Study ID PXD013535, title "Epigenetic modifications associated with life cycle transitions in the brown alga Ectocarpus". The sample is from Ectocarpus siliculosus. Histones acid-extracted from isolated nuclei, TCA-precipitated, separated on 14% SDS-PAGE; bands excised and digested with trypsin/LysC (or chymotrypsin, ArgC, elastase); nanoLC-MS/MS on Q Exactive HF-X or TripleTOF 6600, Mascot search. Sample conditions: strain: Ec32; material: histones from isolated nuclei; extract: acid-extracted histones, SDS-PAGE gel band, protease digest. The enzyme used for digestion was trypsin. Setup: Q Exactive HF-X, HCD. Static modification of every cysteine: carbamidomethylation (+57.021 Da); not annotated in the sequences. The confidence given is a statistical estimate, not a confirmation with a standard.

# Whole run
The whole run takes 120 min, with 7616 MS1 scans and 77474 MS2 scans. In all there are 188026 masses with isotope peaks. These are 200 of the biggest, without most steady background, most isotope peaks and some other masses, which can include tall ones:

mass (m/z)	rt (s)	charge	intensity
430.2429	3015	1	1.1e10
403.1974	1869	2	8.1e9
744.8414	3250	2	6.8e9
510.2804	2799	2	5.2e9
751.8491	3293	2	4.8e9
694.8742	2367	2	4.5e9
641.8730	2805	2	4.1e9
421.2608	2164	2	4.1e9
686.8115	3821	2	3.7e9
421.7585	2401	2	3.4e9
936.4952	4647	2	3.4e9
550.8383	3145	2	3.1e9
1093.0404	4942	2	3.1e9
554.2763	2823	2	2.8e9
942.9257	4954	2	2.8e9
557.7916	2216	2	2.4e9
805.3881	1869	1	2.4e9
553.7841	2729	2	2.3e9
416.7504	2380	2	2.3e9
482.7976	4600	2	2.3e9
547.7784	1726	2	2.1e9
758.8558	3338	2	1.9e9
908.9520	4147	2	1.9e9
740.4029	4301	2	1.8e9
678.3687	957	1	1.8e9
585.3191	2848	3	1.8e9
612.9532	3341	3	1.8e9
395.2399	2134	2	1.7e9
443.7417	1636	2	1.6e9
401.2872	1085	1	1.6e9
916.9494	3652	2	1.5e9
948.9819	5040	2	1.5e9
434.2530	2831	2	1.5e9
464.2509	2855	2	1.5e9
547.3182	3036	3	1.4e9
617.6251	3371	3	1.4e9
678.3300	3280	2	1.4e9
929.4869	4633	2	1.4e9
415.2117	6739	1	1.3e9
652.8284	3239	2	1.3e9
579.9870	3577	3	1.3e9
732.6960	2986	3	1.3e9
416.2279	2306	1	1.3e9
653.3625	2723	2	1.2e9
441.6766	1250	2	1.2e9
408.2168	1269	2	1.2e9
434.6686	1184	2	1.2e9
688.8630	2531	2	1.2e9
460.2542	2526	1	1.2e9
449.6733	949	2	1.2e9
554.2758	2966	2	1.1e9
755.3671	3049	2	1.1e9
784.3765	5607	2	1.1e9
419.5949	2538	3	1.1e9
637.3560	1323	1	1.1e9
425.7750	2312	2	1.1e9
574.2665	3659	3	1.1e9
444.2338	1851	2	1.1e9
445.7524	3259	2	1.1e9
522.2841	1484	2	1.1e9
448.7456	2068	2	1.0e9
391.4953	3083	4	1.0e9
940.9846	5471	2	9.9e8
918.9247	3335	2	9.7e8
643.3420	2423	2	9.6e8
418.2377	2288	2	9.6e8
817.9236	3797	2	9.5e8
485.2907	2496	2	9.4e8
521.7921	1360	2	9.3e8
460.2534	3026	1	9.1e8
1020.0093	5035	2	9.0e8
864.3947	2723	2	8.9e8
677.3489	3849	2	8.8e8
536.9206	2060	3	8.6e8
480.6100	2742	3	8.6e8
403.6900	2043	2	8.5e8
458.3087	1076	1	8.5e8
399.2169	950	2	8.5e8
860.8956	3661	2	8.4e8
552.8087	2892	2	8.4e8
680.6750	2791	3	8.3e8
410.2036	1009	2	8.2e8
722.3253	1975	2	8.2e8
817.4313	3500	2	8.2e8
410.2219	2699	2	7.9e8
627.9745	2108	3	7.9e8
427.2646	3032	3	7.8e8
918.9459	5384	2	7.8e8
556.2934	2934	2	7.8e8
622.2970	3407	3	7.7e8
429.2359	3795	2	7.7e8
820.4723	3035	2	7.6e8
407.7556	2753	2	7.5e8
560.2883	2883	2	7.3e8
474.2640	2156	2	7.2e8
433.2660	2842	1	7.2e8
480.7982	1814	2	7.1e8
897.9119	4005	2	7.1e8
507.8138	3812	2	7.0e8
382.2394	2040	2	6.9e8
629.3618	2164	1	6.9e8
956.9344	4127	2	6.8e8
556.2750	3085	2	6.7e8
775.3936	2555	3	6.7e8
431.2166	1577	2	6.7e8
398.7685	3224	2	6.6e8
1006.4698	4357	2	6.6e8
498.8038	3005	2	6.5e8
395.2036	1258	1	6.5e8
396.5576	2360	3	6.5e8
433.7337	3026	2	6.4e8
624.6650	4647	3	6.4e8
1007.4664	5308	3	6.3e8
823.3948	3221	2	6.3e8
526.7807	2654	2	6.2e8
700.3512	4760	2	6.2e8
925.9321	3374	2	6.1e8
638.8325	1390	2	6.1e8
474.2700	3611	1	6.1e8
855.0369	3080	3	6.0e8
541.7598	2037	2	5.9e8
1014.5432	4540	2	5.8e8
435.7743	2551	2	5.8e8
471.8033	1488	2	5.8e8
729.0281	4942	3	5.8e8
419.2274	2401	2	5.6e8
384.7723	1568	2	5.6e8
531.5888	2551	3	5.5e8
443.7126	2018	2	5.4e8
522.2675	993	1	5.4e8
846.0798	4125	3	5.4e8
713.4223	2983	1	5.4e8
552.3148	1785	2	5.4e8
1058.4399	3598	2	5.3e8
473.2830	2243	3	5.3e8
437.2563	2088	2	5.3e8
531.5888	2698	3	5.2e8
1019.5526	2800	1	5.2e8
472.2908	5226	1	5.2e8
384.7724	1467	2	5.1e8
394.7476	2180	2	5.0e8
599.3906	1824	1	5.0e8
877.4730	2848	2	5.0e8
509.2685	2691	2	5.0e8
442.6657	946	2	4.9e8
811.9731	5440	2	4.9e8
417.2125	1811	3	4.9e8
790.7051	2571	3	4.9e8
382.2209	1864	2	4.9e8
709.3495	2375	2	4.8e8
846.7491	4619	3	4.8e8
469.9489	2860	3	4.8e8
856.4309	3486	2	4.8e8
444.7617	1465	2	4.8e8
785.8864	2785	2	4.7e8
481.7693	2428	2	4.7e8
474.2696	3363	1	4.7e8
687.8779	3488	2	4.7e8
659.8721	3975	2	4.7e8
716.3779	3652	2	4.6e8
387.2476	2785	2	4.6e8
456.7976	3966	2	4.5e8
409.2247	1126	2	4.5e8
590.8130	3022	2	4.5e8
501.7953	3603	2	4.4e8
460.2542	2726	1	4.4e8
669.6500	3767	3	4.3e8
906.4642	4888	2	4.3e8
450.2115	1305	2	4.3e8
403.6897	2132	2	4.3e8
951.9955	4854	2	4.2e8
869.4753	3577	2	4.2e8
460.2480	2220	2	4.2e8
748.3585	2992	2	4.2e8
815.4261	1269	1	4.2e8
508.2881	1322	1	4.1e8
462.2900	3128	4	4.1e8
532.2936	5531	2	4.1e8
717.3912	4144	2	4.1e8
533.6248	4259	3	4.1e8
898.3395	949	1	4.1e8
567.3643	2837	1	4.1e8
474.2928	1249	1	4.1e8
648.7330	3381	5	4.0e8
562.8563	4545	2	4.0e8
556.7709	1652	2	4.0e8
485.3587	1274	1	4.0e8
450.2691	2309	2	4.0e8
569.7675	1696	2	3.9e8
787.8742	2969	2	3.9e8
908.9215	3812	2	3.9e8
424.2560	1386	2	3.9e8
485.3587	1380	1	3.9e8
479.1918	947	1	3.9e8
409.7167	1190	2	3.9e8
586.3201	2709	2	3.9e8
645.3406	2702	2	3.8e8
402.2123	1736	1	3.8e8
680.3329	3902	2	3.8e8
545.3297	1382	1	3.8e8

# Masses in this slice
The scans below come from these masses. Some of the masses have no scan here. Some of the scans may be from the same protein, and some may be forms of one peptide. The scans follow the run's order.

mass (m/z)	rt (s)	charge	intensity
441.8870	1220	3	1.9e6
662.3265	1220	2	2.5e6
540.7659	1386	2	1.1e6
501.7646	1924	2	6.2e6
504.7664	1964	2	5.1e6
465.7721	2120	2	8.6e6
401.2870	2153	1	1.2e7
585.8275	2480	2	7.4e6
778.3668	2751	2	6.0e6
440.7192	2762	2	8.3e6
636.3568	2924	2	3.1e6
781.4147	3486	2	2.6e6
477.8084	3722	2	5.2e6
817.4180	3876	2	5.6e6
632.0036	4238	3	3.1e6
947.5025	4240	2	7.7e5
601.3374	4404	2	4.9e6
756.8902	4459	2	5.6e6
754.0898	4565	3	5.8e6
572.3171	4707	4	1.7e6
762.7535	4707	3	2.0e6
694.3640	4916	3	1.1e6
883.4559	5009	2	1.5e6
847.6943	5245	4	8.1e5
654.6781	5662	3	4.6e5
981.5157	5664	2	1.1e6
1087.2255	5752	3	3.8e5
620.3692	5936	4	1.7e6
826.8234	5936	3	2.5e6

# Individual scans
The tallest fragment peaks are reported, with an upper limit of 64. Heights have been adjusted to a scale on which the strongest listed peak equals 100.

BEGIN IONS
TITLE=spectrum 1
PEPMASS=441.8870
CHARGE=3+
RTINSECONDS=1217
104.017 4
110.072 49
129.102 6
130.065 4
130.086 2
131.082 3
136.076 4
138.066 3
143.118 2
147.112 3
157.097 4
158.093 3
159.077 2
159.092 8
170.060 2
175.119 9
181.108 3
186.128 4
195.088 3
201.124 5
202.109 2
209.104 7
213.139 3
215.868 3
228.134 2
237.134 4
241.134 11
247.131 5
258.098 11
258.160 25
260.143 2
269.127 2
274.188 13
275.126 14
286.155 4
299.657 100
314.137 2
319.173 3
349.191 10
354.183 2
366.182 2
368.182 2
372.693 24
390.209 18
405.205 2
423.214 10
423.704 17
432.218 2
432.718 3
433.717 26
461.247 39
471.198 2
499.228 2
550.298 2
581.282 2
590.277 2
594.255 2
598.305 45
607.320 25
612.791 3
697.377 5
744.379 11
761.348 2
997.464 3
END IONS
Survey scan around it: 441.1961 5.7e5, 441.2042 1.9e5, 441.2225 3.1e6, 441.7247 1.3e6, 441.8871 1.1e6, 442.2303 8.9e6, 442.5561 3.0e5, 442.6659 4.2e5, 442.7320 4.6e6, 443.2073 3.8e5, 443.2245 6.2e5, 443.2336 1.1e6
Fragment ions: 147.112 -> y1; 499.228 -> y8++; 612.791 -> y11++; 157.097 -> b2; 228.134 -> b3; 130.086 -> y1-NH3; 129.102 -> a2
Leading candidate: VGAVTETEM(ox)KDK
Confidence: 90%
From: Chaperonin GroEL, chloroplastic (groEL, D1J773)
Likely also present: WVHAASGR, 2+, precursor 442.23. Ions: 175.119 -> y1; 286.155 -> b2; 319.173 -> y3; 390.209 -> y4; 423.214 -> b3; 461.247 -> y5; 598.305 -> y6; 697.377 -> y7

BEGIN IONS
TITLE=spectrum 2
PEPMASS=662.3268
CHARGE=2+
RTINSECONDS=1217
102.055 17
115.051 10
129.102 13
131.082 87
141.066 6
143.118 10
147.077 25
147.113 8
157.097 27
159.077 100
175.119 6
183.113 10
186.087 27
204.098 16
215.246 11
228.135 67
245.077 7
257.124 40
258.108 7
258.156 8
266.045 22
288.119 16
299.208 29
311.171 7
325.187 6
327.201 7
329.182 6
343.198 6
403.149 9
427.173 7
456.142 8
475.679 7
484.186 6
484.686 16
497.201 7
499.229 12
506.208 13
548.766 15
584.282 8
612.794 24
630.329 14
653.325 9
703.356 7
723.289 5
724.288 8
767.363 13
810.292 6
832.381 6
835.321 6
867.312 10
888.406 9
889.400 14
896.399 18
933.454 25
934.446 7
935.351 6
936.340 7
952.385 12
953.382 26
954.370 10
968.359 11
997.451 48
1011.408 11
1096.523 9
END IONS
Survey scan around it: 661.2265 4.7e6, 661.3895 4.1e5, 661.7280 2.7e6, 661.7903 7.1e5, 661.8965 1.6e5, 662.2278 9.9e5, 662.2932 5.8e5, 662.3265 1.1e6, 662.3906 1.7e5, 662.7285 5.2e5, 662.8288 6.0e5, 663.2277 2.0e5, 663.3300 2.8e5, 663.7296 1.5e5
Same neutral mass as scan 1, in a different charge state and at about the same time. Shared peaks include that scan's b2, b3, y1, y8++ and y11++.
Fragment ions: 147.113 -> y1; 767.363 -> y6; 896.399 -> y7; 997.451 -> y8; 499.229 -> y8++; 1096.523 -> y9; 548.766 -> y9++; 584.282 -> y10++; 612.794 -> y11++; 157.097 -> b2; 228.135 -> b3; 327.201 -> b4; 933.454 -> y8-CH4SO; 129.102 -> a2; 299.208 -> a4; 630.329 -> precursor-CH4SO++; 653.325 -> precursor-H2O++; 329.182 -> int(GAVT); 102.055 -> immonium E
Leading candidate: VGAVTETEM(ox)KDK
Confidence: 99%
From: Chaperonin GroEL, chloroplastic (groEL, D1J773)

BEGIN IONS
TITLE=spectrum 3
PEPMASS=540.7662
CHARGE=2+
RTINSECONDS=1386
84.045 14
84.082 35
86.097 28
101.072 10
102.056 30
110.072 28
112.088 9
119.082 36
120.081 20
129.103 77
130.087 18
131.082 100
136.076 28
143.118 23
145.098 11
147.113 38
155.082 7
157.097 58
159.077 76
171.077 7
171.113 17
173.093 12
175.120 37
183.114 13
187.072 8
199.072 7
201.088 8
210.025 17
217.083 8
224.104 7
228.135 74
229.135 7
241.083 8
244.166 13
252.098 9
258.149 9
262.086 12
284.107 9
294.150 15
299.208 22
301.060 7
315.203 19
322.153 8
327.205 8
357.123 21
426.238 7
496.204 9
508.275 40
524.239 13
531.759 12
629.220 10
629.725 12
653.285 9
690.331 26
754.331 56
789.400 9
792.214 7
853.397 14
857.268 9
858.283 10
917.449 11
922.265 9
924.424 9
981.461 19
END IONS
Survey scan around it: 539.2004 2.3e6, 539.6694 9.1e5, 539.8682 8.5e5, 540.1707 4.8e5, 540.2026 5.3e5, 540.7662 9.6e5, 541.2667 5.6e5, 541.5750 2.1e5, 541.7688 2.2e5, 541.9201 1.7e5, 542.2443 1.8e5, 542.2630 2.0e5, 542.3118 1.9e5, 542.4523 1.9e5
Against scan 2, this peptide measures about 243.12 Da lighter. Recurring here: scan 2's b2, b3, b4 and y1. Shifted by that mass: scan 2's y6 to 524.239 (y4 here), y7 to 653.285 (y5 here), y8 to 754.331 (y6 here), y9 to 853.397 (y7 here).
Fragment ions: 147.113 -> y1; 294.150 -> y2; 524.239 -> y4; 653.285 -> y5; 754.331 -> y6; 853.397 -> y7; 924.424 -> y8; 981.461 -> y9; 157.097 -> b2; 228.135 -> b3; 327.205 -> b4; 130.087 -> y1-NH3; 690.331 -> y6-CH4SO; 789.400 -> y7-CH4SO; 129.103 -> a2; 299.208 -> a4; 531.759 -> precursor-H2O++; 84.045 -> immonium E-H2O; 84.082 -> immonium K-NH3; 102.056 -> immonium E
Leading candidate: VGAVTETEM(ox)K
Confidence: 99%
From: Chaperonin GroEL, chloroplastic (groEL, D1J773)

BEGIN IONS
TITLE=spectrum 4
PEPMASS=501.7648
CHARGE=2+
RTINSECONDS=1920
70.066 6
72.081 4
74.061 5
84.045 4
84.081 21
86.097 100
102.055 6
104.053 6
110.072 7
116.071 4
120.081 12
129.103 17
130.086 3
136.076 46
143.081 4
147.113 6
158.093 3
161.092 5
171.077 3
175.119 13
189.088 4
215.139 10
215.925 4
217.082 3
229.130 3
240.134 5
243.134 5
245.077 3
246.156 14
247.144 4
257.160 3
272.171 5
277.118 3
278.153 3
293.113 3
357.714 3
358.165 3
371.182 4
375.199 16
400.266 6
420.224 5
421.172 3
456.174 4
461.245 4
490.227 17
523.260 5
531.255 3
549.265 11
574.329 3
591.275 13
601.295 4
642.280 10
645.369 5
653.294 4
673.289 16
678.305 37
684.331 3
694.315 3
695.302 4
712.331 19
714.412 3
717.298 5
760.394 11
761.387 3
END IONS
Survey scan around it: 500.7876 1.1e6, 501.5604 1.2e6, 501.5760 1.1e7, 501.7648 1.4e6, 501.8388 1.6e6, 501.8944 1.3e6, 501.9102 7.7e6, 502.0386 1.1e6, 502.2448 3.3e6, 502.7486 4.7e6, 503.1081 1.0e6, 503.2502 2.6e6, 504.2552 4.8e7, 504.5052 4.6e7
Fragment ions: 175.119 -> y1; 461.245 -> y4; 574.329 -> y5; 645.369 -> y6; 760.394 -> y7; 243.134 -> b2; 358.165 -> b3; 158.093 -> y1-NH3; 215.139 -> a2; 74.061 -> immonium T; 84.045 -> immonium E-H2O; 86.097 -> immonium L/I; 102.055 -> immonium E
Leading candidate: LEDAINATR
Confidence: 95%
From: Chaperonin GroEL, chloroplastic (groEL, D1J773)
Likely also present: KQYEYISTDEAR, 3+, precursor 501.58. Ions: 246.156 -> y2; 257.160 -> b2; 375.199 -> y3; 420.224 -> b3; 490.227 -> y4; 549.265 -> b4; 591.275 -> y5; 678.305 -> y6; 712.331 -> b5

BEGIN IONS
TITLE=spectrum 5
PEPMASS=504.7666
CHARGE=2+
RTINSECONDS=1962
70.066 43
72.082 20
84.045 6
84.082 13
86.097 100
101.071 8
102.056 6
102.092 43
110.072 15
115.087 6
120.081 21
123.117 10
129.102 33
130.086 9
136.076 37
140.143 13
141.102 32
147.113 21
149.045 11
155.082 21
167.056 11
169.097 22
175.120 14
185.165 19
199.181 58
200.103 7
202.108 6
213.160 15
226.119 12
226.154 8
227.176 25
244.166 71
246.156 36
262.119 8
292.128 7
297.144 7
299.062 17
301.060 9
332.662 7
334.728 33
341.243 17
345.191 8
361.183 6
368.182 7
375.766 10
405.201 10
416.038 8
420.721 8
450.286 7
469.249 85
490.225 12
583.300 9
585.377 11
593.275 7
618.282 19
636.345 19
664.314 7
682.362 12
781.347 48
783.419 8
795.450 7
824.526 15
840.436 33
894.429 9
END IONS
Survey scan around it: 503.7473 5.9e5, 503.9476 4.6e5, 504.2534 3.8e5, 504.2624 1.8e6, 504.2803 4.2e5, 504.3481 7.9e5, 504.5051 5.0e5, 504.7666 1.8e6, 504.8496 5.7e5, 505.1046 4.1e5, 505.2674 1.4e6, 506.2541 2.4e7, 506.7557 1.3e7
Fragment ions: 147.113 -> y1; 450.286 -> y3; 636.345 -> y5; 783.419 -> y6; 840.436 -> y7; 420.721 -> y7++; 469.249 -> y8++; 169.097 -> b2; 226.119 -> b3; 129.102 -> y1-H2O; 130.086 -> y1-NH3; 141.102 -> a2; 262.119 -> int(GFG); 70.066 -> immonium P; 84.045 -> immonium E-H2O; 84.082 -> immonium K-NH3; 102.056 -> immonium E; 120.081 -> immonium F
Leading candidate: APGFGEFRK
Confidence: 99%
From: Chaperonin GroEL, chloroplastic (groEL, D1J773)

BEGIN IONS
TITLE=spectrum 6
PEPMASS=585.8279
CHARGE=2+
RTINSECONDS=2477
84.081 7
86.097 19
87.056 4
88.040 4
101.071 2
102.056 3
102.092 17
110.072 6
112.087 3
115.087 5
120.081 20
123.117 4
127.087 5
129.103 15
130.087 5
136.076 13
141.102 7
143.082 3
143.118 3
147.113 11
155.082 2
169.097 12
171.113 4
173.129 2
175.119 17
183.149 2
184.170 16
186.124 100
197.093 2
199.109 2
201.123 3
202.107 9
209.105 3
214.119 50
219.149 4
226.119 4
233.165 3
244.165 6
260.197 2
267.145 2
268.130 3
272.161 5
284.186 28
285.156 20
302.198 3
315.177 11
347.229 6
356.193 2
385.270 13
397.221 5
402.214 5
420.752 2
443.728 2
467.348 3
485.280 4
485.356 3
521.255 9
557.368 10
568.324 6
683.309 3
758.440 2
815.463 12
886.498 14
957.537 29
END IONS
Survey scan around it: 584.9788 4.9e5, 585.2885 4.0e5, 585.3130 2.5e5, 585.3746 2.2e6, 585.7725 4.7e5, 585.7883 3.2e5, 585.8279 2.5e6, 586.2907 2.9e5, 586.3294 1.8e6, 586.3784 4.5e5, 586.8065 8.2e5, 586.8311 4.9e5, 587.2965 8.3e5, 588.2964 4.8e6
Fragment ions: 147.113 -> y1; 260.197 -> y2; 347.229 -> y3; 557.368 -> y5; 758.440 -> y7; 815.463 -> y8; 886.498 -> y9; 957.537 -> y10; 214.119 -> b2; 285.156 -> b3; 356.193 -> b4; 129.103 -> y1-H2O; 130.087 -> y1-NH3; 197.093 -> b2-NH3; 267.145 -> b3-H2O; 268.130 -> b3-NH3; 87.056 -> a1; 186.124 -> a2; 115.087 -> int(AA-CO); 143.082 -> int(AA); 143.118 -> int(VA-CO); 171.113 -> int(VA); 173.129 -> int(IS-CO); 201.123 -> int(IS); 84.081 -> immonium K-NH3; 86.097 -> immonium L/I
Leading candidate: NVAAGSNPISIK
Confidence: 99%
From: Chaperonin GroEL, chloroplastic (groEL, D1J773)

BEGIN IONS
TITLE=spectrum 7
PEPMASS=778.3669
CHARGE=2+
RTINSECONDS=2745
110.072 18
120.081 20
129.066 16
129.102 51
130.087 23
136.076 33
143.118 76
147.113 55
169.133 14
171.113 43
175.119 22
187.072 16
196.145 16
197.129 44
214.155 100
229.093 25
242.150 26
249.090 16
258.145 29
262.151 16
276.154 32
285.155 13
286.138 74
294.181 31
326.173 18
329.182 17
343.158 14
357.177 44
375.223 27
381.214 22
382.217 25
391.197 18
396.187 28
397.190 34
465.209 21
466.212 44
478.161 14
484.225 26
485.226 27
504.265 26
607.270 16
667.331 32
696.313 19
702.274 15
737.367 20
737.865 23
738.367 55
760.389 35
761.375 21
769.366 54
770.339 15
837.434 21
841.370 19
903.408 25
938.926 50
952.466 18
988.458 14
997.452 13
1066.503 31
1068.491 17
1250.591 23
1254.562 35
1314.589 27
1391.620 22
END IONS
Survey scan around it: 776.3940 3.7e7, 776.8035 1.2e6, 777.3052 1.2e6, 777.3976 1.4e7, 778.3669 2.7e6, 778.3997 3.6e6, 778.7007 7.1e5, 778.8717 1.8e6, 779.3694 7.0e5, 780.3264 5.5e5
Fragment ions: 147.113 -> y1; 276.154 -> y2; 375.223 -> y3; 504.265 -> y4; 667.331 -> y5; 738.367 -> y6; 837.434 -> y7; 952.466 -> y8; 1066.503 -> y9; 607.270 -> y10++; 1314.589 -> y11; 242.150 -> b2; 129.102 -> y1-H2O; 130.087 -> y1-NH3; 258.145 -> y2-H2O; 1250.591 -> y11-CH4SO; 326.173 -> b3-NH3; 702.274 -> b6-NH3; 1391.620 -> b12-H2O; 214.155 -> a2; 769.366 -> precursor-H2O++; 286.138 -> int(DVA); 478.161 -> int(TM(ox)ND); 136.076 -> immonium Y
Leading candidate: QITM(ox)NDVAYEVEK
Confidence: 99%
From: Chaperonin GroEL, chloroplastic (groEL, D1J773)

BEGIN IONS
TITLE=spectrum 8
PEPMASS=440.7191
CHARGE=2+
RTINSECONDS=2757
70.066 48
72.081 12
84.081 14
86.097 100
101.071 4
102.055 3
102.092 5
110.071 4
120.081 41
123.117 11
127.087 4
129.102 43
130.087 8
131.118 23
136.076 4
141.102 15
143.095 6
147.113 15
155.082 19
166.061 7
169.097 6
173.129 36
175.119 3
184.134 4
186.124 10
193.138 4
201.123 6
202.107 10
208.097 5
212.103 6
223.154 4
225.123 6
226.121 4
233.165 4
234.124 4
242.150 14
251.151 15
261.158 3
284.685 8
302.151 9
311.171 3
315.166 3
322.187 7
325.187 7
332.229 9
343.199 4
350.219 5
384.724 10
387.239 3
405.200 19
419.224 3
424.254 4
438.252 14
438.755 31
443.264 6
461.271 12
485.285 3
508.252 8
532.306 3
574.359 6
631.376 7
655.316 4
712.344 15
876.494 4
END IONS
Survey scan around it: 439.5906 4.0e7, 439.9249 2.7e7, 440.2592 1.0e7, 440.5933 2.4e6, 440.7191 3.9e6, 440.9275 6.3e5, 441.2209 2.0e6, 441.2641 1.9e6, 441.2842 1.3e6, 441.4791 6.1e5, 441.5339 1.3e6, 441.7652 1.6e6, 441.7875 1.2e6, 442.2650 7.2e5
Relative to scan 5, this peptide measures about 128.09 Da lighter. The peaks in common include scan 5's b2 and b3. Shifted by that mass, divided by the ion's charge: that scan's y3 to 322.187 (y2 here), y5 to 508.252 (y4 here), y6 to 655.316 (y5 here), y7 to 712.344 (y6 here), y8++ to 405.200 (y7++ here).
Fragment ions: 175.119 -> y1; 322.187 -> y2; 508.252 -> y4; 655.316 -> y5; 712.344 -> y6; 405.200 -> y7++; 169.097 -> b2; 226.121 -> b3; 141.102 -> a2; 302.151 -> int(PGF); 70.066 -> immonium P; 102.055 -> immonium E; 120.081 -> immonium F
Leading candidate: APGFGEFR
Confidence: 85%
From: Chaperonin GroEL, chloroplastic (groEL, D1J773)
Likely also present: LQTVPGFIEGKK, 3+, precursor 439.59. Ions: 147.113 -> y1; 242.150 -> b2; 332.229 -> y3; 343.199 -> b3; 461.271 -> y4; 574.359 -> y5

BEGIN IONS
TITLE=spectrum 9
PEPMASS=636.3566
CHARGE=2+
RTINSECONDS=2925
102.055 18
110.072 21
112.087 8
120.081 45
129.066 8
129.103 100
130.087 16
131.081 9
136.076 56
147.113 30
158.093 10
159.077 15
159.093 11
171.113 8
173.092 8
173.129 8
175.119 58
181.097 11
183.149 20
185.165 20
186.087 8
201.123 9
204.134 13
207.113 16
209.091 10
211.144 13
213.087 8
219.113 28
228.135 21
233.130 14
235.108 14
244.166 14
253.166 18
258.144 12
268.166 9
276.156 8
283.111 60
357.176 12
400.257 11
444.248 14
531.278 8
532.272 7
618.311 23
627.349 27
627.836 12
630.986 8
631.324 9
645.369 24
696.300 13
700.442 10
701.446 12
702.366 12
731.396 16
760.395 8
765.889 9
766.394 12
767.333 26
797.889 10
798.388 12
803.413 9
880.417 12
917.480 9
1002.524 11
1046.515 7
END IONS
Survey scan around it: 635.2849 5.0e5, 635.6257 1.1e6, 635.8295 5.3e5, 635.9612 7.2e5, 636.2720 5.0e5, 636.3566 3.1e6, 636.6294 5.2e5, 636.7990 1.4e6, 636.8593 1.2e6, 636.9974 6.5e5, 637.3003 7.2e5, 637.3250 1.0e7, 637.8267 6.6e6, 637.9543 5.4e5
Compared with scan 4, this peptide measures about 269.18 Da heavier. The peaks in common include scan 4's y1, y6 and y7. Shifted by that mass: that scan's b3 to 627.349 (b5 here).
Fragment ions: 175.119 -> y1; 645.369 -> y6; 760.395 -> y7; 1002.524 -> y9; 627.349 -> b5; 158.093 -> y1-NH3; 253.166 -> b2-NH3; 102.055 -> immonium E; 112.087 -> immonium R-NH3
Leading candidate: LRLEDAINATR
Confidence: 75%
From: Chaperonin GroEL, chloroplastic (groEL, D1J773), if the peptide is right
Likely also present: INEWISSPEAK, 2+, precursor 637.32. Ions: 147.113 -> y1; 228.135 -> b2; 357.176 -> b3; 444.248 -> y4; 531.278 -> y5; 618.311 -> y6; 731.396 -> y7; 917.480 -> y8; 1046.515 -> y9

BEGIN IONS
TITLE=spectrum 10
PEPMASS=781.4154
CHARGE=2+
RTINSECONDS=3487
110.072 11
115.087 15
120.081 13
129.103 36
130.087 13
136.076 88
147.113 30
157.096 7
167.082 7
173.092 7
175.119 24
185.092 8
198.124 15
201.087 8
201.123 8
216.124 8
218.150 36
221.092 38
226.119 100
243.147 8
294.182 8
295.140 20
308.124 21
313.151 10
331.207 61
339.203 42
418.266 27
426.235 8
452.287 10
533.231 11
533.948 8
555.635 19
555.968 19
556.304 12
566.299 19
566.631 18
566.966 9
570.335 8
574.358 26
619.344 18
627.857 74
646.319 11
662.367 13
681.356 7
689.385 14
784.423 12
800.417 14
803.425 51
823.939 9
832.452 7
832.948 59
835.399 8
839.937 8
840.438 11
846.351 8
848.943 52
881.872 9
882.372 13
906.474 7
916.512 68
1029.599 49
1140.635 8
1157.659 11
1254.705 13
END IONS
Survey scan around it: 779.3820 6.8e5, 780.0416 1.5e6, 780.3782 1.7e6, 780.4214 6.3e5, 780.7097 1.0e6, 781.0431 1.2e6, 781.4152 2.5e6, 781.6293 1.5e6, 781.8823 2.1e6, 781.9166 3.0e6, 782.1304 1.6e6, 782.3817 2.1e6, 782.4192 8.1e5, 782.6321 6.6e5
Fragment ions: 147.113 -> y1; 218.150 -> y2; 418.266 -> y4; 574.358 -> y6; 689.385 -> y7; 803.425 -> y8; 916.512 -> y9; 1029.599 -> y10; 1157.659 -> y11; 1254.705 -> y12; 627.857 -> y12++; 221.092 -> b2; 308.124 -> b3; 533.231 -> b5; 646.319 -> b6; 129.103 -> y1-H2O; 130.087 -> y1-NH3; 201.123 -> y2-NH3; 1140.635 -> y11-NH3; 619.344 -> y12-NH3++; 662.367 -> y13-H2O++; 157.096 -> int(GV); 167.082 -> int(SP-H2O); 185.092 -> int(SP); 198.124 -> int(PQ-CO); 226.119 -> int(PQ); 295.140 -> int(SPQ-H2O); 313.151 -> int(SPQ); 339.203 -> int(PQI); 426.235 -> int(SPQI); 452.287 -> int(PQII); 681.356 -> int(PQIIND); 136.076 -> immonium Y
Leading candidate: YGSPQIINDGVSIAK
Confidence: 99%
From: Chaperonin GroEL, chloroplastic (groEL, D1J773)

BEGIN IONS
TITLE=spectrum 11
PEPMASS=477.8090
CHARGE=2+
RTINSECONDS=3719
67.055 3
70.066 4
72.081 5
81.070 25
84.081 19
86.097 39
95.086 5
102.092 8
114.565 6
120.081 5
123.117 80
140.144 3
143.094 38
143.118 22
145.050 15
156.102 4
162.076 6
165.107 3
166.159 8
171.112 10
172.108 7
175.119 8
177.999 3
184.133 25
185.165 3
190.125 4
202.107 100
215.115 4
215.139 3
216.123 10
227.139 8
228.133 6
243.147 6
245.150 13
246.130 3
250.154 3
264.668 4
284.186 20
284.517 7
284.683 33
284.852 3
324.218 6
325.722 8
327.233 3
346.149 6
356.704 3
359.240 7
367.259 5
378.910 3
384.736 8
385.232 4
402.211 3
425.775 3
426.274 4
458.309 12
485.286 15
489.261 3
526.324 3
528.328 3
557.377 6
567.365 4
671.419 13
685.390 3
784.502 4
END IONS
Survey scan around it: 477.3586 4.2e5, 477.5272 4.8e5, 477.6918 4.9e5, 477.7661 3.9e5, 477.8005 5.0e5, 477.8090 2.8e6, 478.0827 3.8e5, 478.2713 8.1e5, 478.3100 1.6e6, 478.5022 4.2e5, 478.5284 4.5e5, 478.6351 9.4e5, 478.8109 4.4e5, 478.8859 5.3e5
Fragment ions: 175.119 -> y1; 359.240 -> y3; 458.309 -> y4; 557.377 -> y5; 671.419 -> y6; 784.502 -> y7; 171.112 -> b2; 143.118 -> a2; 72.081 -> immonium V; 86.097 -> immonium L/I
Leading candidate: GIINVVAIR
Confidence: 99%
From: Chaperonin GroEL, chloroplastic (groEL, D1J773)

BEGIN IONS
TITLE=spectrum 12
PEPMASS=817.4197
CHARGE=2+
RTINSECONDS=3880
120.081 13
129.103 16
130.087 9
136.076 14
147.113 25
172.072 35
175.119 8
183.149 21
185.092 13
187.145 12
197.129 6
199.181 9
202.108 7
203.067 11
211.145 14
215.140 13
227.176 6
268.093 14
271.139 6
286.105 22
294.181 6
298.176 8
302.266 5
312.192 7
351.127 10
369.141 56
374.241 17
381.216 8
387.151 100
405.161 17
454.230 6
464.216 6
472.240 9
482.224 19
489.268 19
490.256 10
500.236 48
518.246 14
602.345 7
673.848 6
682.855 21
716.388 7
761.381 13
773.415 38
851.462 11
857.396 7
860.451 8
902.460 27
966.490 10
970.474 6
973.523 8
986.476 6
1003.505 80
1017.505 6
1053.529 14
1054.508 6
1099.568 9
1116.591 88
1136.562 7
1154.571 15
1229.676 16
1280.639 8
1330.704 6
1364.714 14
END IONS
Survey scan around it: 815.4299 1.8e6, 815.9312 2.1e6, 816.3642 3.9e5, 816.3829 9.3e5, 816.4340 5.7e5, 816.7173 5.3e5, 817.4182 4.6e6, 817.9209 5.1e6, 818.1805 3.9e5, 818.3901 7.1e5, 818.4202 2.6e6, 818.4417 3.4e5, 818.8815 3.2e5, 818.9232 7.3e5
Fragment ions: 147.113 -> y1; 374.241 -> y3; 489.268 -> y4; 602.345 -> y5; 716.388 -> y6; 773.415 -> y7; 902.460 -> y8; 1003.505 -> y9; 1116.591 -> y10; 1229.676 -> y11; 203.067 -> b2; 405.161 -> b4; 518.246 -> b5; 129.103 -> y1-H2O; 130.087 -> y1-NH3; 472.240 -> y4-NH3; 986.476 -> y9-NH3; 1099.568 -> y10-NH3; 286.105 -> b3-H2O; 387.151 -> b4-H2O; 500.236 -> b5-H2O; 172.072 -> int(GN); 187.145 -> int(TI-CO); 197.129 -> int(TI-H2O); 199.181 -> int(II-CO); 215.140 -> int(TI); 227.176 -> int(II)
Leading candidate: DSTTIITEGNLDNIK
Confidence: 99%
From: Chaperonin GroEL, chloroplastic (groEL, D1J773)

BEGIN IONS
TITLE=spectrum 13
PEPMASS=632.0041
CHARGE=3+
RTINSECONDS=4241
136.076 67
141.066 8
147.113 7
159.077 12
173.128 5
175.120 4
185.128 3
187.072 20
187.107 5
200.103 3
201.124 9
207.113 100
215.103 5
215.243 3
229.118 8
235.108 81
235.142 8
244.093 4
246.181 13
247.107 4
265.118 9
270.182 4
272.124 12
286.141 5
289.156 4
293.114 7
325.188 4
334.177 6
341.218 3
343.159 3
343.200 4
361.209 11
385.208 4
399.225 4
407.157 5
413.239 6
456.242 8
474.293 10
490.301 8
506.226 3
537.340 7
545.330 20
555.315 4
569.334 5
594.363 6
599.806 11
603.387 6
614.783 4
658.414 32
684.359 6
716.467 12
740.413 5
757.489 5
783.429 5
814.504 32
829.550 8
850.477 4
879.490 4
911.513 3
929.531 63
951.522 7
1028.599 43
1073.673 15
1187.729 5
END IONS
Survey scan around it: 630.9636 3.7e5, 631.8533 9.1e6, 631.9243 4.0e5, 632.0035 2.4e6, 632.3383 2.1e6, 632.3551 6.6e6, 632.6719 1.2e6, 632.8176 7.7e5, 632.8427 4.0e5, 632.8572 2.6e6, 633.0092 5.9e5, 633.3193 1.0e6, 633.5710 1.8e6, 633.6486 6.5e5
Fragment ions: 147.113 -> y1; 490.301 -> y4; 603.387 -> y5; 716.467 -> y6; 829.550 -> y7; 1073.673 -> y9; 537.340 -> y9++; 1187.729 -> y10; 594.363 -> y10++; 740.413 -> y12++; 187.072 -> b2; 286.141 -> b3; 159.077 -> a2; 407.157 -> int(YEN); 136.076 -> immonium Y
Leading candidate: GEVEYENPFILITNKK
Confidence: 99%
From: Chaperonin GroEL, chloroplastic (groEL, D1J773)
Likely also present: AYVDGVLALDVK, 2+, precursor 631.85. Ions: 235.108 -> b2; 246.181 -> y2; 334.177 -> b3; 361.209 -> y3; 474.293 -> y4; 506.226 -> b5; 545.330 -> y5; 658.414 -> y6; 814.504 -> y8; 929.531 -> y9; 1028.599 -> y10

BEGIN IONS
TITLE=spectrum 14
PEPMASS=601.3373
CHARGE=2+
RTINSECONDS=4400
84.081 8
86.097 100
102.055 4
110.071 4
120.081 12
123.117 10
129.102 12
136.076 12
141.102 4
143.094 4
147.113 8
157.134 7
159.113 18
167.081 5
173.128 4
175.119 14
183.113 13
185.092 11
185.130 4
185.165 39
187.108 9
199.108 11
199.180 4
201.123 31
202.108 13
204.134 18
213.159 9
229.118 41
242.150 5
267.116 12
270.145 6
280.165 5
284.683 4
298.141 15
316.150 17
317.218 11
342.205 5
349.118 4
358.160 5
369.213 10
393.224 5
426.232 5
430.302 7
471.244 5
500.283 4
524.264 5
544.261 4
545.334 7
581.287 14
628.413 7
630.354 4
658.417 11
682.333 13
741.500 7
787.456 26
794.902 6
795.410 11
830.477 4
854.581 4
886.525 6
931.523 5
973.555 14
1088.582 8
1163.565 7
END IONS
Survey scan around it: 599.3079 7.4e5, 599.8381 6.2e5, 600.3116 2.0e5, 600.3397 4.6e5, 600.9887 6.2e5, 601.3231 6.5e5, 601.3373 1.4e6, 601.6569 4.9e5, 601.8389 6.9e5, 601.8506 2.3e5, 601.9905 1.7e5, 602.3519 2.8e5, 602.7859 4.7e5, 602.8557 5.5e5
Fragment ions: 147.113 -> y1; 204.134 -> y2; 317.218 -> y3; 430.302 -> y4; 545.334 -> y5; 658.417 -> y6; 787.456 -> y7; 886.525 -> y8; 973.555 -> y9; 1088.582 -> y10; 229.118 -> b2; 316.150 -> b3; 544.261 -> b5; 129.102 -> y1-H2O; 187.108 -> y2-NH3; 298.141 -> b3-H2O; 201.123 -> a2; 342.205 -> int(VEL); 358.160 -> int(ELD); 471.244 -> int(ELDL); 84.081 -> immonium K-NH3; 86.097 -> immonium L/I; 102.055 -> immonium E
Leading candidate: LDSVELDLLGK
Confidence: 99%
From: Chaperonin GroEL, chloroplastic (groEL, D1J773)

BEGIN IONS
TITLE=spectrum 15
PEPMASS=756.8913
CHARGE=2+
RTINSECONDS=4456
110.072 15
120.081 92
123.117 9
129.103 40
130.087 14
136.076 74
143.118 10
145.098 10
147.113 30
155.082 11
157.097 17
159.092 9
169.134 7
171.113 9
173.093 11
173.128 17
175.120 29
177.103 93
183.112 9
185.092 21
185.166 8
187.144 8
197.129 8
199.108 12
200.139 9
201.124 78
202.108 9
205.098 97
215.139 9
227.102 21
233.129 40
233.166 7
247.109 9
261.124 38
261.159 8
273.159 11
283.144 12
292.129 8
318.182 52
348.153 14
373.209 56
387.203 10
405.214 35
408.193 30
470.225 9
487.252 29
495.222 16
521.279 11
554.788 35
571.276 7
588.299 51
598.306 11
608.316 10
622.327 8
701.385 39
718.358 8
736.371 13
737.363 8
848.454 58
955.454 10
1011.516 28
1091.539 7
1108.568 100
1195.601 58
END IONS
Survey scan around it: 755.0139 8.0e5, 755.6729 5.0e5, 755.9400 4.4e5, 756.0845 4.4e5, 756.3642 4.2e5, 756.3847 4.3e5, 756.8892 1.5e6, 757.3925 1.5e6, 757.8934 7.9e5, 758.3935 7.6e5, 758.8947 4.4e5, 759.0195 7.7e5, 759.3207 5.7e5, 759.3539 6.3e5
Fragment ions: 147.113 -> y1; 373.209 -> y3; 487.252 -> y4; 588.299 -> y5; 701.385 -> y6; 848.454 -> y7; 1011.516 -> y8; 1108.568 -> y9; 554.788 -> y9++; 1195.601 -> y10; 598.306 -> y10++; 205.098 -> b2; 318.182 -> b3; 405.214 -> b4; 129.103 -> y1-H2O; 130.087 -> y1-NH3; 470.225 -> y4-NH3; 571.276 -> y5-NH3; 1091.539 -> y9-NH3; 387.203 -> b4-H2O; 177.103 -> a2; 157.097 -> int(SP-CO); 173.128 -> int(IS-CO); 183.112 -> int(IS-H2O); 185.092 -> int(SP); 187.144 -> int(IT-CO); 197.129 -> int(IT-H2O); 199.108 -> int(PE-CO); 201.124 -> int(IS); 215.139 -> int(IT); 227.102 -> int(PE); 233.129 -> int(PY-CO); 233.166 -> int(FI-CO); 261.124 -> int(PY); 261.159 -> int(FI); 348.153 -> int(SPY); 408.193 -> int(PYF); 495.222 -> int(SPYF); 521.279 -> int(PYFI); 622.327 -> int(PYFIT); 736.371 -> int(PYFITN); 120.081 -> immonium F; 136.076 -> immonium Y
Leading candidate: GFISPYFITNPEK
Confidence: 99%
From: Chaperonin GroEL, chloroplastic (groEL, D1J773)

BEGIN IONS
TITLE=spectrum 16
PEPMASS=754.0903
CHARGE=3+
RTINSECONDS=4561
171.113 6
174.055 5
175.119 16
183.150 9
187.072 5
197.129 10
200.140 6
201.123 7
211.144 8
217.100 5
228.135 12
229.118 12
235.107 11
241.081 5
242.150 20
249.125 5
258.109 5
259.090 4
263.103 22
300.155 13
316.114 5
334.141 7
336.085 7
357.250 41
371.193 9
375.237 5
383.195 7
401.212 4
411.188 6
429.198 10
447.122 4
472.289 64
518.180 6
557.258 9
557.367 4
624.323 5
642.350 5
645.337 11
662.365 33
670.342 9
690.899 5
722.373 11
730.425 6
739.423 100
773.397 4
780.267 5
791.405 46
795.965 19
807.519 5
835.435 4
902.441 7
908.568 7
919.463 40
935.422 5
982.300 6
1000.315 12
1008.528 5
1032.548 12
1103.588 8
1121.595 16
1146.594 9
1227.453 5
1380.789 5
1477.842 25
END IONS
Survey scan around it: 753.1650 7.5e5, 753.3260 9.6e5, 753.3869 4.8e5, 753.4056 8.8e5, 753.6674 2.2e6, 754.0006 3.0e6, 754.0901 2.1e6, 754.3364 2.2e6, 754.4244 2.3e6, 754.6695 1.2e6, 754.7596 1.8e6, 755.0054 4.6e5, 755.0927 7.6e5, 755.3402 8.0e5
Fragment ions: 357.250 -> y3; 557.367 -> y5; 1380.789 -> y14; 690.899 -> y14++; 1477.842 -> y15; 739.423 -> y15++; 795.965 -> y16++; 242.150 -> b3; 371.193 -> b4; 557.258 -> b6; 670.342 -> b7; 730.425 -> y15-H2O++; 642.350 -> a7; 300.155 -> int(AVE); 316.114 -> int(EEG); 429.198 -> int(AVEE)
Leading candidate: AAVEEGIIPGGGSTLTHLSIPLK
Confidence: 90%
From: Chaperonin GroEL, chloroplastic (groEL, D1J773)

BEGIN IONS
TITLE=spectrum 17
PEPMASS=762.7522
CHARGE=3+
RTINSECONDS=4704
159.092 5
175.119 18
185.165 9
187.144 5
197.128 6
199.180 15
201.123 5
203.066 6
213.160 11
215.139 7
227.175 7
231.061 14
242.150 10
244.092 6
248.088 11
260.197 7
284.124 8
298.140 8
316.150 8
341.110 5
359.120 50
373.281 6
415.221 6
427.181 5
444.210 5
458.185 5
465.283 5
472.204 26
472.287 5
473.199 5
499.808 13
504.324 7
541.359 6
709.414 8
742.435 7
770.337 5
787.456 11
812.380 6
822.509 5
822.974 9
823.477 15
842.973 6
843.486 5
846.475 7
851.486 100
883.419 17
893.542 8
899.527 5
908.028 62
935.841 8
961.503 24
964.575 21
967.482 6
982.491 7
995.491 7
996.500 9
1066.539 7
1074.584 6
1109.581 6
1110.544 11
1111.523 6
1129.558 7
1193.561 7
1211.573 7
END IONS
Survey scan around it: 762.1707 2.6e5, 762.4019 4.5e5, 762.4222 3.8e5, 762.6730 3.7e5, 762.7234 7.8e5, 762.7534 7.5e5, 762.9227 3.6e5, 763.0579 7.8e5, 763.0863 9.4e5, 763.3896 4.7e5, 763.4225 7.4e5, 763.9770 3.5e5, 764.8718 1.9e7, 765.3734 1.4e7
Fragment ions: 175.119 -> y1; 541.359 -> y4; 499.808 -> y8++; 787.456 -> y13++; 822.974 -> y14++; 851.486 -> y15++; 908.028 -> y16++; 964.575 -> y17++; 231.061 -> b2; 359.120 -> b3; 472.204 -> b4; 842.973 -> y15-NH3++; 341.110 -> b3-H2O; 203.066 -> a2; 444.210 -> a4; 199.180 -> int(LI-CO); 201.123 -> int(SI); 227.175 -> int(LI); 242.150 -> int(QL); 244.092 -> int(DQ); 298.140 -> int(DSI-H2O); 316.150 -> int(DSI); 823.477 -> y14++ M+1
Leading candidate: DDQLIGAYILADSIKEPLRR
Confidence: 90%
From: Chaperonin GroEL, chloroplastic (groEL, D1J773)

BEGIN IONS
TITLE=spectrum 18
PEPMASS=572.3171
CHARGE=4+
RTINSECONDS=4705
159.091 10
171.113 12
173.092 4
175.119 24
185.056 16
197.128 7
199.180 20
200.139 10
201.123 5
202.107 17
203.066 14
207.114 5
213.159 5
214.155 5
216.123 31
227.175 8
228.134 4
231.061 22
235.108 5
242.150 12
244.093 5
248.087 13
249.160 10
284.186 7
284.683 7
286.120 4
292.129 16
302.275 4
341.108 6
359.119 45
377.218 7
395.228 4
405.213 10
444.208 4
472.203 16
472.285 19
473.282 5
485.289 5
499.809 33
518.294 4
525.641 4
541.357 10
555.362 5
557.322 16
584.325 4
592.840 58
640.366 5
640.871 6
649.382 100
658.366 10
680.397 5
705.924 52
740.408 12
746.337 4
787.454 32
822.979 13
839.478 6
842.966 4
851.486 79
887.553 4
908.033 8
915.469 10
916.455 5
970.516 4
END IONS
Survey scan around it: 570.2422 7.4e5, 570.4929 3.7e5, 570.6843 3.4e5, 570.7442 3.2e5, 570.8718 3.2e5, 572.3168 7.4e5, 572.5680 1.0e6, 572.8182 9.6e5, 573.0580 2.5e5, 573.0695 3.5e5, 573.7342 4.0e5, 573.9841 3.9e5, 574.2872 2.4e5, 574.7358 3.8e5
Same neutral mass as scan 17, at another charge and at about the same time. Shared peaks include scan 17's b4, y1, y4, y8++, y13++, y14++, y15++ and y16++.
Fragment ions: 175.119 -> y1; 541.357 -> y4; 499.809 -> y8++; 557.322 -> y9++; 592.840 -> y10++; 649.382 -> y11++; 705.924 -> y12++; 787.454 -> y13++; 822.979 -> y14++; 851.486 -> y15++; 908.033 -> y16++; 231.061 -> b2; 359.119 -> b3; 472.203 -> b4; 584.325 -> y10-NH3++; 640.871 -> y11-NH3++; 842.966 -> y15-NH3++; 341.108 -> b3-H2O; 203.066 -> a2; 444.208 -> a4; 171.113 -> int(IG); 199.180 -> int(LI-CO); 201.123 -> int(SI); 207.114 -> int(AY-CO); 214.155 -> int(QL-CO); 227.175 -> int(LI); 235.108 -> int(AY); 242.150 -> int(QL); 244.093 -> int(DQ); 292.129 -> int(GAY); 405.213 -> int(IGAY)
Leading candidate: DDQLIGAYILADSIKEPLRR
Confidence: 99%
From: Chaperonin GroEL, chloroplastic (groEL, D1J773)

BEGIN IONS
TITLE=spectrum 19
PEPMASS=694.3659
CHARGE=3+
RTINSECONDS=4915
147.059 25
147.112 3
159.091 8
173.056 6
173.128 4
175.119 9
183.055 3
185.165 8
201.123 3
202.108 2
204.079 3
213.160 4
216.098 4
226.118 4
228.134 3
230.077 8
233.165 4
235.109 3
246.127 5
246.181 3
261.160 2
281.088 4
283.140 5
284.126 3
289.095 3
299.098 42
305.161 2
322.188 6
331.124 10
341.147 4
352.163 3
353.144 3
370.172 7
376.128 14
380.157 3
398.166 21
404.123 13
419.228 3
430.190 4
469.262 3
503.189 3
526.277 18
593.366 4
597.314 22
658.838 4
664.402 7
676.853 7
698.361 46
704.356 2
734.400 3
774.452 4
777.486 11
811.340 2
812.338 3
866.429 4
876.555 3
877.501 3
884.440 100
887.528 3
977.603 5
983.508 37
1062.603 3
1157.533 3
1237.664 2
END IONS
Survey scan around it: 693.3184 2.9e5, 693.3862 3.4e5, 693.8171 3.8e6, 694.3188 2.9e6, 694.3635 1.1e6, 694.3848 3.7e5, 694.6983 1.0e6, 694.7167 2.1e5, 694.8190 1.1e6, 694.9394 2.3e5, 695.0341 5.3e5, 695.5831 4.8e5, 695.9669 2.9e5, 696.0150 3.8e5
Fragment ions: 147.112 -> y1; 246.181 -> y2; 593.366 -> y5; 664.402 -> y6; 777.486 -> y7; 876.555 -> y8; 977.603 -> y9; 216.098 -> b2; 331.124 -> b3; 430.190 -> b4
Leading candidate: TNDVAGDGTTTATVLAYAIVK
Confidence: 90%
From: Chaperonin GroEL, chloroplastic (groEL, D1J773)

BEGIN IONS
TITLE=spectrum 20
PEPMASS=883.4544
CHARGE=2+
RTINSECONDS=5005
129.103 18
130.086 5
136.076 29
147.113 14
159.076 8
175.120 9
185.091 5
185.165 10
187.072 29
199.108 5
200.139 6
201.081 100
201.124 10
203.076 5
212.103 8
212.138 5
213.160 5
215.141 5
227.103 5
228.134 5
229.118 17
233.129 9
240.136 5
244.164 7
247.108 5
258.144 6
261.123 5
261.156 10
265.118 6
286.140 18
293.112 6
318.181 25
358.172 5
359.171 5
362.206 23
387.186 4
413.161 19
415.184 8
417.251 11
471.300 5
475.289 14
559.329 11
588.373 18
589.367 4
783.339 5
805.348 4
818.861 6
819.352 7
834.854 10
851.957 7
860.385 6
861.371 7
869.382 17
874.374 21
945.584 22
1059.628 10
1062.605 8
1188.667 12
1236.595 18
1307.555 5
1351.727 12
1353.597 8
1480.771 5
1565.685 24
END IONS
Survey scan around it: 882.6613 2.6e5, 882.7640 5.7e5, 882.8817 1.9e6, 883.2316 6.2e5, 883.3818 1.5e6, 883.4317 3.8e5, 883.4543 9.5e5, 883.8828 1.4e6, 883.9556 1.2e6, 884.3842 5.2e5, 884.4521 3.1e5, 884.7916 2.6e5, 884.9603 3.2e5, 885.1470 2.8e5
Relative to scan 13, the neutral mass is about 128.10 Da lighter. Shared peaks include scan 13's b2, b3 and y1. Shifted by that mass: scan 13's y4 to 362.206 (y3 here), y5 to 475.289 (y4 here), y6 to 588.373 (y5 here), y9 to 945.584 (y8 here), y10 to 1059.628 (y9 here).
Fragment ions: 147.113 -> y1; 261.156 -> y2; 362.206 -> y3; 475.289 -> y4; 588.373 -> y5; 945.584 -> y8; 1059.628 -> y9; 1188.667 -> y10; 1351.727 -> y11; 1480.771 -> y12; 187.072 -> b2; 286.140 -> b3; 415.184 -> b4; 129.103 -> y1-H2O; 130.086 -> y1-NH3; 159.076 -> a2; 258.144 -> a3; 387.186 -> a4; 359.171 -> int(NPF); 471.300 -> int(PFIL); 136.076 -> immonium Y
Leading candidate: GEVEYENPFILITNK
Confidence: 99%
From: Chaperonin GroEL, chloroplastic (groEL, D1J773)

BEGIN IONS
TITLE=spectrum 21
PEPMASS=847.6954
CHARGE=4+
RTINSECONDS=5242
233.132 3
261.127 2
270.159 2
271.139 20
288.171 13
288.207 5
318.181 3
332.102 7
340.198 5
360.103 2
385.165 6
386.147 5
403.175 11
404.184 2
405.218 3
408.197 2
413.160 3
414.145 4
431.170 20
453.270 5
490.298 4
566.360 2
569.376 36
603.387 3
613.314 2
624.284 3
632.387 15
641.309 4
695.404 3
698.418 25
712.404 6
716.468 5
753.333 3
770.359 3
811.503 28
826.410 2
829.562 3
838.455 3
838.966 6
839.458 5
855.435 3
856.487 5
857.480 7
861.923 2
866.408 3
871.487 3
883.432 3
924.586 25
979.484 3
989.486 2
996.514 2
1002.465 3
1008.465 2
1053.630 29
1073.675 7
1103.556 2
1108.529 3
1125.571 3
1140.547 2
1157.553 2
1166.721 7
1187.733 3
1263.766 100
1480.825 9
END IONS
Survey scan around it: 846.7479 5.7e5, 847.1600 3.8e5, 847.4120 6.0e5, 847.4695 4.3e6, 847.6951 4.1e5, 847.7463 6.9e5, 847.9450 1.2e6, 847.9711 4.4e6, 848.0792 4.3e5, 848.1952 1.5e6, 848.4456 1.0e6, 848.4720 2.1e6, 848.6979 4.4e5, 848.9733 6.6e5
Compared with scan 13, the neutral mass is about 1493.76 Da heavier. Shared peaks include scan 13's y4, y5, y6, y7, y9 and y10.
Fragment ions: 490.298 -> y4; 603.387 -> y5; 716.468 -> y6; 829.562 -> y7; 1073.675 -> y9; 1187.733 -> y10; 318.181 -> b3; 405.218 -> b4
Leading candidate: GFISPYFITNPEKGEVEYENPFILITNKK
Confidence: 90%
From: Chaperonin GroEL, chloroplastic (groEL, D1J773)
Likely also present: VNGCPIELLEPAILR, 2+, precursor 847.47. Ions: 271.139 -> b3; 288.207 -> y2; 431.170 -> b4; 569.376 -> y5; 641.309 -> b6; 698.418 -> y6; 770.359 -> b7; 811.503 -> y7; 883.432 -> b8; 924.586 -> y8; 1053.630 -> y9; 1125.571 -> b10; 1166.721 -> y10; 1263.766 -> y11; 1480.825 -> y13

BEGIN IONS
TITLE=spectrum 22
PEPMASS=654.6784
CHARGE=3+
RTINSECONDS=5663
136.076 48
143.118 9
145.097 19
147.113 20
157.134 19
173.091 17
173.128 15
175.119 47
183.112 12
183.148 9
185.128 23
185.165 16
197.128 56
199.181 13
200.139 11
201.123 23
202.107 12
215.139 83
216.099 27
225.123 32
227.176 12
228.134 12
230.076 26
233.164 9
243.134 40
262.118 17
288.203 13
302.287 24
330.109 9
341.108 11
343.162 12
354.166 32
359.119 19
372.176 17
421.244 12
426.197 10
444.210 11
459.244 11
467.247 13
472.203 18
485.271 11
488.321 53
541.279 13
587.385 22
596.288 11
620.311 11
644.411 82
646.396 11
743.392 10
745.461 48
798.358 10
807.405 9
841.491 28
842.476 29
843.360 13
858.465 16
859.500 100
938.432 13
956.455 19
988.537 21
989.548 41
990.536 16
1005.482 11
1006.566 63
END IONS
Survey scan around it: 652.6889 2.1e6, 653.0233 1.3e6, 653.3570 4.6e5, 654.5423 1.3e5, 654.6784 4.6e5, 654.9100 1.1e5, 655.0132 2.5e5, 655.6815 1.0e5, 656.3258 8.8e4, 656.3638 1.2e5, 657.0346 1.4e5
Fragment ions: 175.119 -> y1; 288.203 -> y2; 488.321 -> y4; 587.385 -> y5; 644.411 -> y6; 745.461 -> y7; 859.500 -> y8; 1006.566 -> y9; 243.134 -> b2; 372.176 -> b3; 956.455 -> b8; 841.491 -> y8-H2O; 842.476 -> y8-NH3; 421.244 -> y8-H2O++; 989.548 -> y9-NH3; 225.123 -> b2-H2O; 354.166 -> b3-H2O; 467.247 -> b4-H2O; 596.288 -> b5-H2O; 215.139 -> a2; 173.128 -> int(SL-CO); 183.112 -> int(SL-H2O); 199.181 -> int(LI-CO); 200.139 -> int(NI-CO); 201.123 -> int(SL); 216.099 -> int(NT); 227.176 -> int(LI); 228.134 -> int(NI); 230.076 -> int(DN); 262.118 -> int(FN); 341.108 -> int(EDN-H2O); 343.162 -> int(DNI); 359.119 -> int(EDN); 472.203 -> int(LEDN)
Leading candidate: EIELEDNIFNTGVSLIR
Confidence: 99%
From: Chaperonin GroEL, chloroplastic (groEL, D1J773)

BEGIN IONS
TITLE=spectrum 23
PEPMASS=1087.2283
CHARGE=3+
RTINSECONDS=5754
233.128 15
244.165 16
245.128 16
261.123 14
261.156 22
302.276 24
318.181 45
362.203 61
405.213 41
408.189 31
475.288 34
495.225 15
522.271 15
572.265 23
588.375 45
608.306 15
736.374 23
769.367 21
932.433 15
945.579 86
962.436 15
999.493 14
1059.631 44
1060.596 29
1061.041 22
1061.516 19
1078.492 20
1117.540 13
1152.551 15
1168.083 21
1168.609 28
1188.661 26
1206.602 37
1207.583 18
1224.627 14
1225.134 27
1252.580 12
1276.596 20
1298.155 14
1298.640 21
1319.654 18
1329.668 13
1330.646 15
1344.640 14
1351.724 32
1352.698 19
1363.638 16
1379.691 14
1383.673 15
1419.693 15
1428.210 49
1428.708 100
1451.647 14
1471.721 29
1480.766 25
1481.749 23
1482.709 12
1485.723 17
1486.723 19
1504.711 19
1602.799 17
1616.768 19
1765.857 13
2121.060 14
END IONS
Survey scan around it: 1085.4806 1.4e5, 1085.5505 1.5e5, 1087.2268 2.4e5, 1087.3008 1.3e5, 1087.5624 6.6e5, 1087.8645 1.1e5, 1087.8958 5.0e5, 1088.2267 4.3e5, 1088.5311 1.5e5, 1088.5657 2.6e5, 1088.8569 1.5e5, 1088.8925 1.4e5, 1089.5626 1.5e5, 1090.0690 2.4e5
Against scan 21, this peptide measures about 128.09 Da lighter. Recurring here: scan 21's b3 and b4. Moved by the same mass: scan 21's y4 to 362.203 (y3 here), y5 to 475.288 (y4 here), y6 to 588.375 (y5 here), y9 to 945.579 (y8 here), y10 to 1059.631 (y9 here).
Fragment ions: 261.156 -> y2; 362.203 -> y3; 475.288 -> y4; 588.375 -> y5; 945.579 -> y8; 1059.631 -> y9; 1188.661 -> y10; 1351.724 -> y11; 1480.766 -> y12; 1168.083 -> y20++; 1224.627 -> y21++; 1298.155 -> y22++; 1379.691 -> y23++; 1428.210 -> y24++; 1471.721 -> y25++; 318.181 -> b3; 405.213 -> b4; 1419.693 -> y24-NH3++; 408.189 -> int(PYF); 495.225 -> int(SPYF); 1225.134 -> y21++ M+1; 1428.708 -> y24++ M+1
Leading candidate: GFISPYFITNPEKGEVEYENPFILITNK
Confidence: 99%
From: Chaperonin GroEL, chloroplastic (groEL, D1J773)

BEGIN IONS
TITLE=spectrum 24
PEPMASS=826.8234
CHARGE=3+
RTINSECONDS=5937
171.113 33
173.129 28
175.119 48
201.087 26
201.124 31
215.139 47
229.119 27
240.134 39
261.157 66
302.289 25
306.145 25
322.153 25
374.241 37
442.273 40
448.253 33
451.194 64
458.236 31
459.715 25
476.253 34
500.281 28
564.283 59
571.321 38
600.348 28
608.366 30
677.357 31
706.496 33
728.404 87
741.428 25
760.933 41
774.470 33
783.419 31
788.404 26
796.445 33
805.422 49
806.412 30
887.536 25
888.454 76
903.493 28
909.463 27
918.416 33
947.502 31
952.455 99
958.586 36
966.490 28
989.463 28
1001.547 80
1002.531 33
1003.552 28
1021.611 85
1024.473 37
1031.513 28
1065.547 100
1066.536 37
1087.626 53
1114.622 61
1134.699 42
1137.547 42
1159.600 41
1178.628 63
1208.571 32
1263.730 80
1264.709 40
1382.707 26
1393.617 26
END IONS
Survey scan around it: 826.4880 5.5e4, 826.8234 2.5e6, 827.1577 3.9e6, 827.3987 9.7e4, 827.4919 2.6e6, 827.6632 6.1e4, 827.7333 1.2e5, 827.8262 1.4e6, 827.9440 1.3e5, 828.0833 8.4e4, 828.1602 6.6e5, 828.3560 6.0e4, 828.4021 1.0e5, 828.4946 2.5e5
Fragment ions: 261.157 -> y2; 374.241 -> y3; 774.470 -> y7; 958.586 -> y9; 1087.626 -> y10; 608.366 -> y11++; 706.496 -> b6; 1021.611 -> b9; 1134.699 -> b10; 1263.730 -> b11; 760.933 -> b13++; 796.445 -> b14++; 175.119 -> b3-H2O++
Leading candidate: RPLLIIAEDIEKEALSTLVLNK
Confidence: 90%
From: Chaperonin GroEL, chloroplastic (groEL, D1J773)
Likely also present: GLTGFLLM(ox)QLLEM(ox)R, 2+, precursor 827.44. Ions: 171.113 -> b2; 322.153 -> y2; 451.194 -> y3; 476.253 -> b5; 564.283 -> y4; 805.422 -> y6; 952.455 -> y7; 1065.547 -> y8; 1178.628 -> y9; 1382.707 -> y11

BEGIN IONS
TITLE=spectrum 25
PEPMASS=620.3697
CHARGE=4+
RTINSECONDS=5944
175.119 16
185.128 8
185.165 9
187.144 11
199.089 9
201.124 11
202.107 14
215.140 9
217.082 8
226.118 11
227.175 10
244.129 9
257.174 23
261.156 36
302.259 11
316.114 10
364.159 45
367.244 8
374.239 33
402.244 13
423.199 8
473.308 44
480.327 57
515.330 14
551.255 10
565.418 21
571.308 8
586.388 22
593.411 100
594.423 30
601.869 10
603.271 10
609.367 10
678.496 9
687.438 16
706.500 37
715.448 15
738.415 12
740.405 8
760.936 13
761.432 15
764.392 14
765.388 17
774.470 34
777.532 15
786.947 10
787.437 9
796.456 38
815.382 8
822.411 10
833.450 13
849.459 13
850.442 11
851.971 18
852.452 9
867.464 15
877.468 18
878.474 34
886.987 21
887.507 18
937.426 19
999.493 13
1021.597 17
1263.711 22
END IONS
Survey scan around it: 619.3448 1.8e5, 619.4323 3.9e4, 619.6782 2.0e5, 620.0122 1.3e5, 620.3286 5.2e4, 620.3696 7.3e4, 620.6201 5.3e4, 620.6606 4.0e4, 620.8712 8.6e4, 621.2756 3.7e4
The same neutral mass as scan 24, at another charge and at about the same time. Recurring here: scan 24's b6, b9, b13++, b14++, y2, y3 and y7.
Fragment ions: 261.156 -> y2; 374.239 -> y3; 473.308 -> y4; 586.388 -> y5; 687.438 -> y6; 774.470 -> y7; 786.947 -> y14++; 886.987 -> y16++; 367.244 -> b3; 480.327 -> b4; 593.411 -> b5; 706.500 -> b6; 777.532 -> b7; 1021.597 -> b9; 760.936 -> b13++; 796.456 -> b14++; 244.129 -> y2-NH3; 878.474 -> y16-NH3++; 175.119 -> b3-H2O++; 887.507 -> b16-H2O++; 565.418 -> a5; 185.128 -> int(IA); 187.144 -> int(TL-CO); 201.124 -> int(LS); 215.140 -> int(TL); 227.175 -> int(LL); 316.114 -> int(AED); 761.432 -> b13++ M+1
Leading candidate: RPLLIIAEDIEKEALSTLVLNK
Confidence: 99%
From: Chaperonin GroEL, chloroplastic (groEL, D1J773)

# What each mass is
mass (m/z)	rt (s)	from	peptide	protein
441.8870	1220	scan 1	VGAVTETEM(ox)KDK	groEL
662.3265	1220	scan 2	VGAVTETEM(ox)KDK	groEL
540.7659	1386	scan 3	VGAVTETEM(ox)K	groEL
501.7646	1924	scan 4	LEDAINATR	groEL
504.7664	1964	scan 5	APGFGEFRK	groEL
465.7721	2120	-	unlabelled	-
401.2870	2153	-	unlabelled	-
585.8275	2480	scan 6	NVAAGSNPISIK	groEL
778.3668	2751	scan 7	QITM(ox)NDVAYEVEK	groEL
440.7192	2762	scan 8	APGFGEFR	groEL
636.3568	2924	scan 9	LRLEDAINATR (uncertain)	groEL, if the peptide is right
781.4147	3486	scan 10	YGSPQIINDGVSIAK	groEL
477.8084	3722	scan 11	GIINVVAIR	groEL
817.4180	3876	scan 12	DSTTIITEGNLDNIK	groEL
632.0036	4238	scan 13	GEVEYENPFILITNKK	groEL
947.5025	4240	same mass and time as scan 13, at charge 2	GEVEYENPFILITNKK	groEL
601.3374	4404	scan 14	LDSVELDLLGK	groEL
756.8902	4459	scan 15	GFISPYFITNPEK	groEL
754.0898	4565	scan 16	AAVEEGIIPGGGSTLTHLSIPLK	groEL
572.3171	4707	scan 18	DDQLIGAYILADSIKEPLRR	groEL
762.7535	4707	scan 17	DDQLIGAYILADSIKEPLRR	groEL
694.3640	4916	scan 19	TNDVAGDGTTTATVLAYAIVK	groEL
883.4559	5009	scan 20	GEVEYENPFILITNK	groEL
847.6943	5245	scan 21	GFISPYFITNPEKGEVEYENPFILITNKK	groEL
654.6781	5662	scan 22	EIELEDNIFNTGVSLIR	groEL
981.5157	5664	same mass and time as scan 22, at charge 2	EIELEDNIFNTGVSLIR	groEL
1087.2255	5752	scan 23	GFISPYFITNPEKGEVEYENPFILITNK	groEL
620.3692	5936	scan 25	RPLLIIAEDIEKEALSTLVLNK	groEL
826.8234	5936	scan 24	RPLLIIAEDIEKEALSTLVLNK	groEL

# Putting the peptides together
- Scans 1, 2, 3, 4, 5, 6, 7, 8, 10, 11, 12, 13, 14, 15, 16, 17, 18, 19, 20, 21, 22, 23, 24 and 25: 21 peptides of Chaperonin GroEL, chloroplastic (groEL, D1J773). These scans cover residues 43-74, 80-100, 105-116, 197-225, 245-266, 269-286, 309-319, 328-342, 351-363, 380-391, 395-426 and 435-454 of its 528 residues. Scan 9 may belong here too.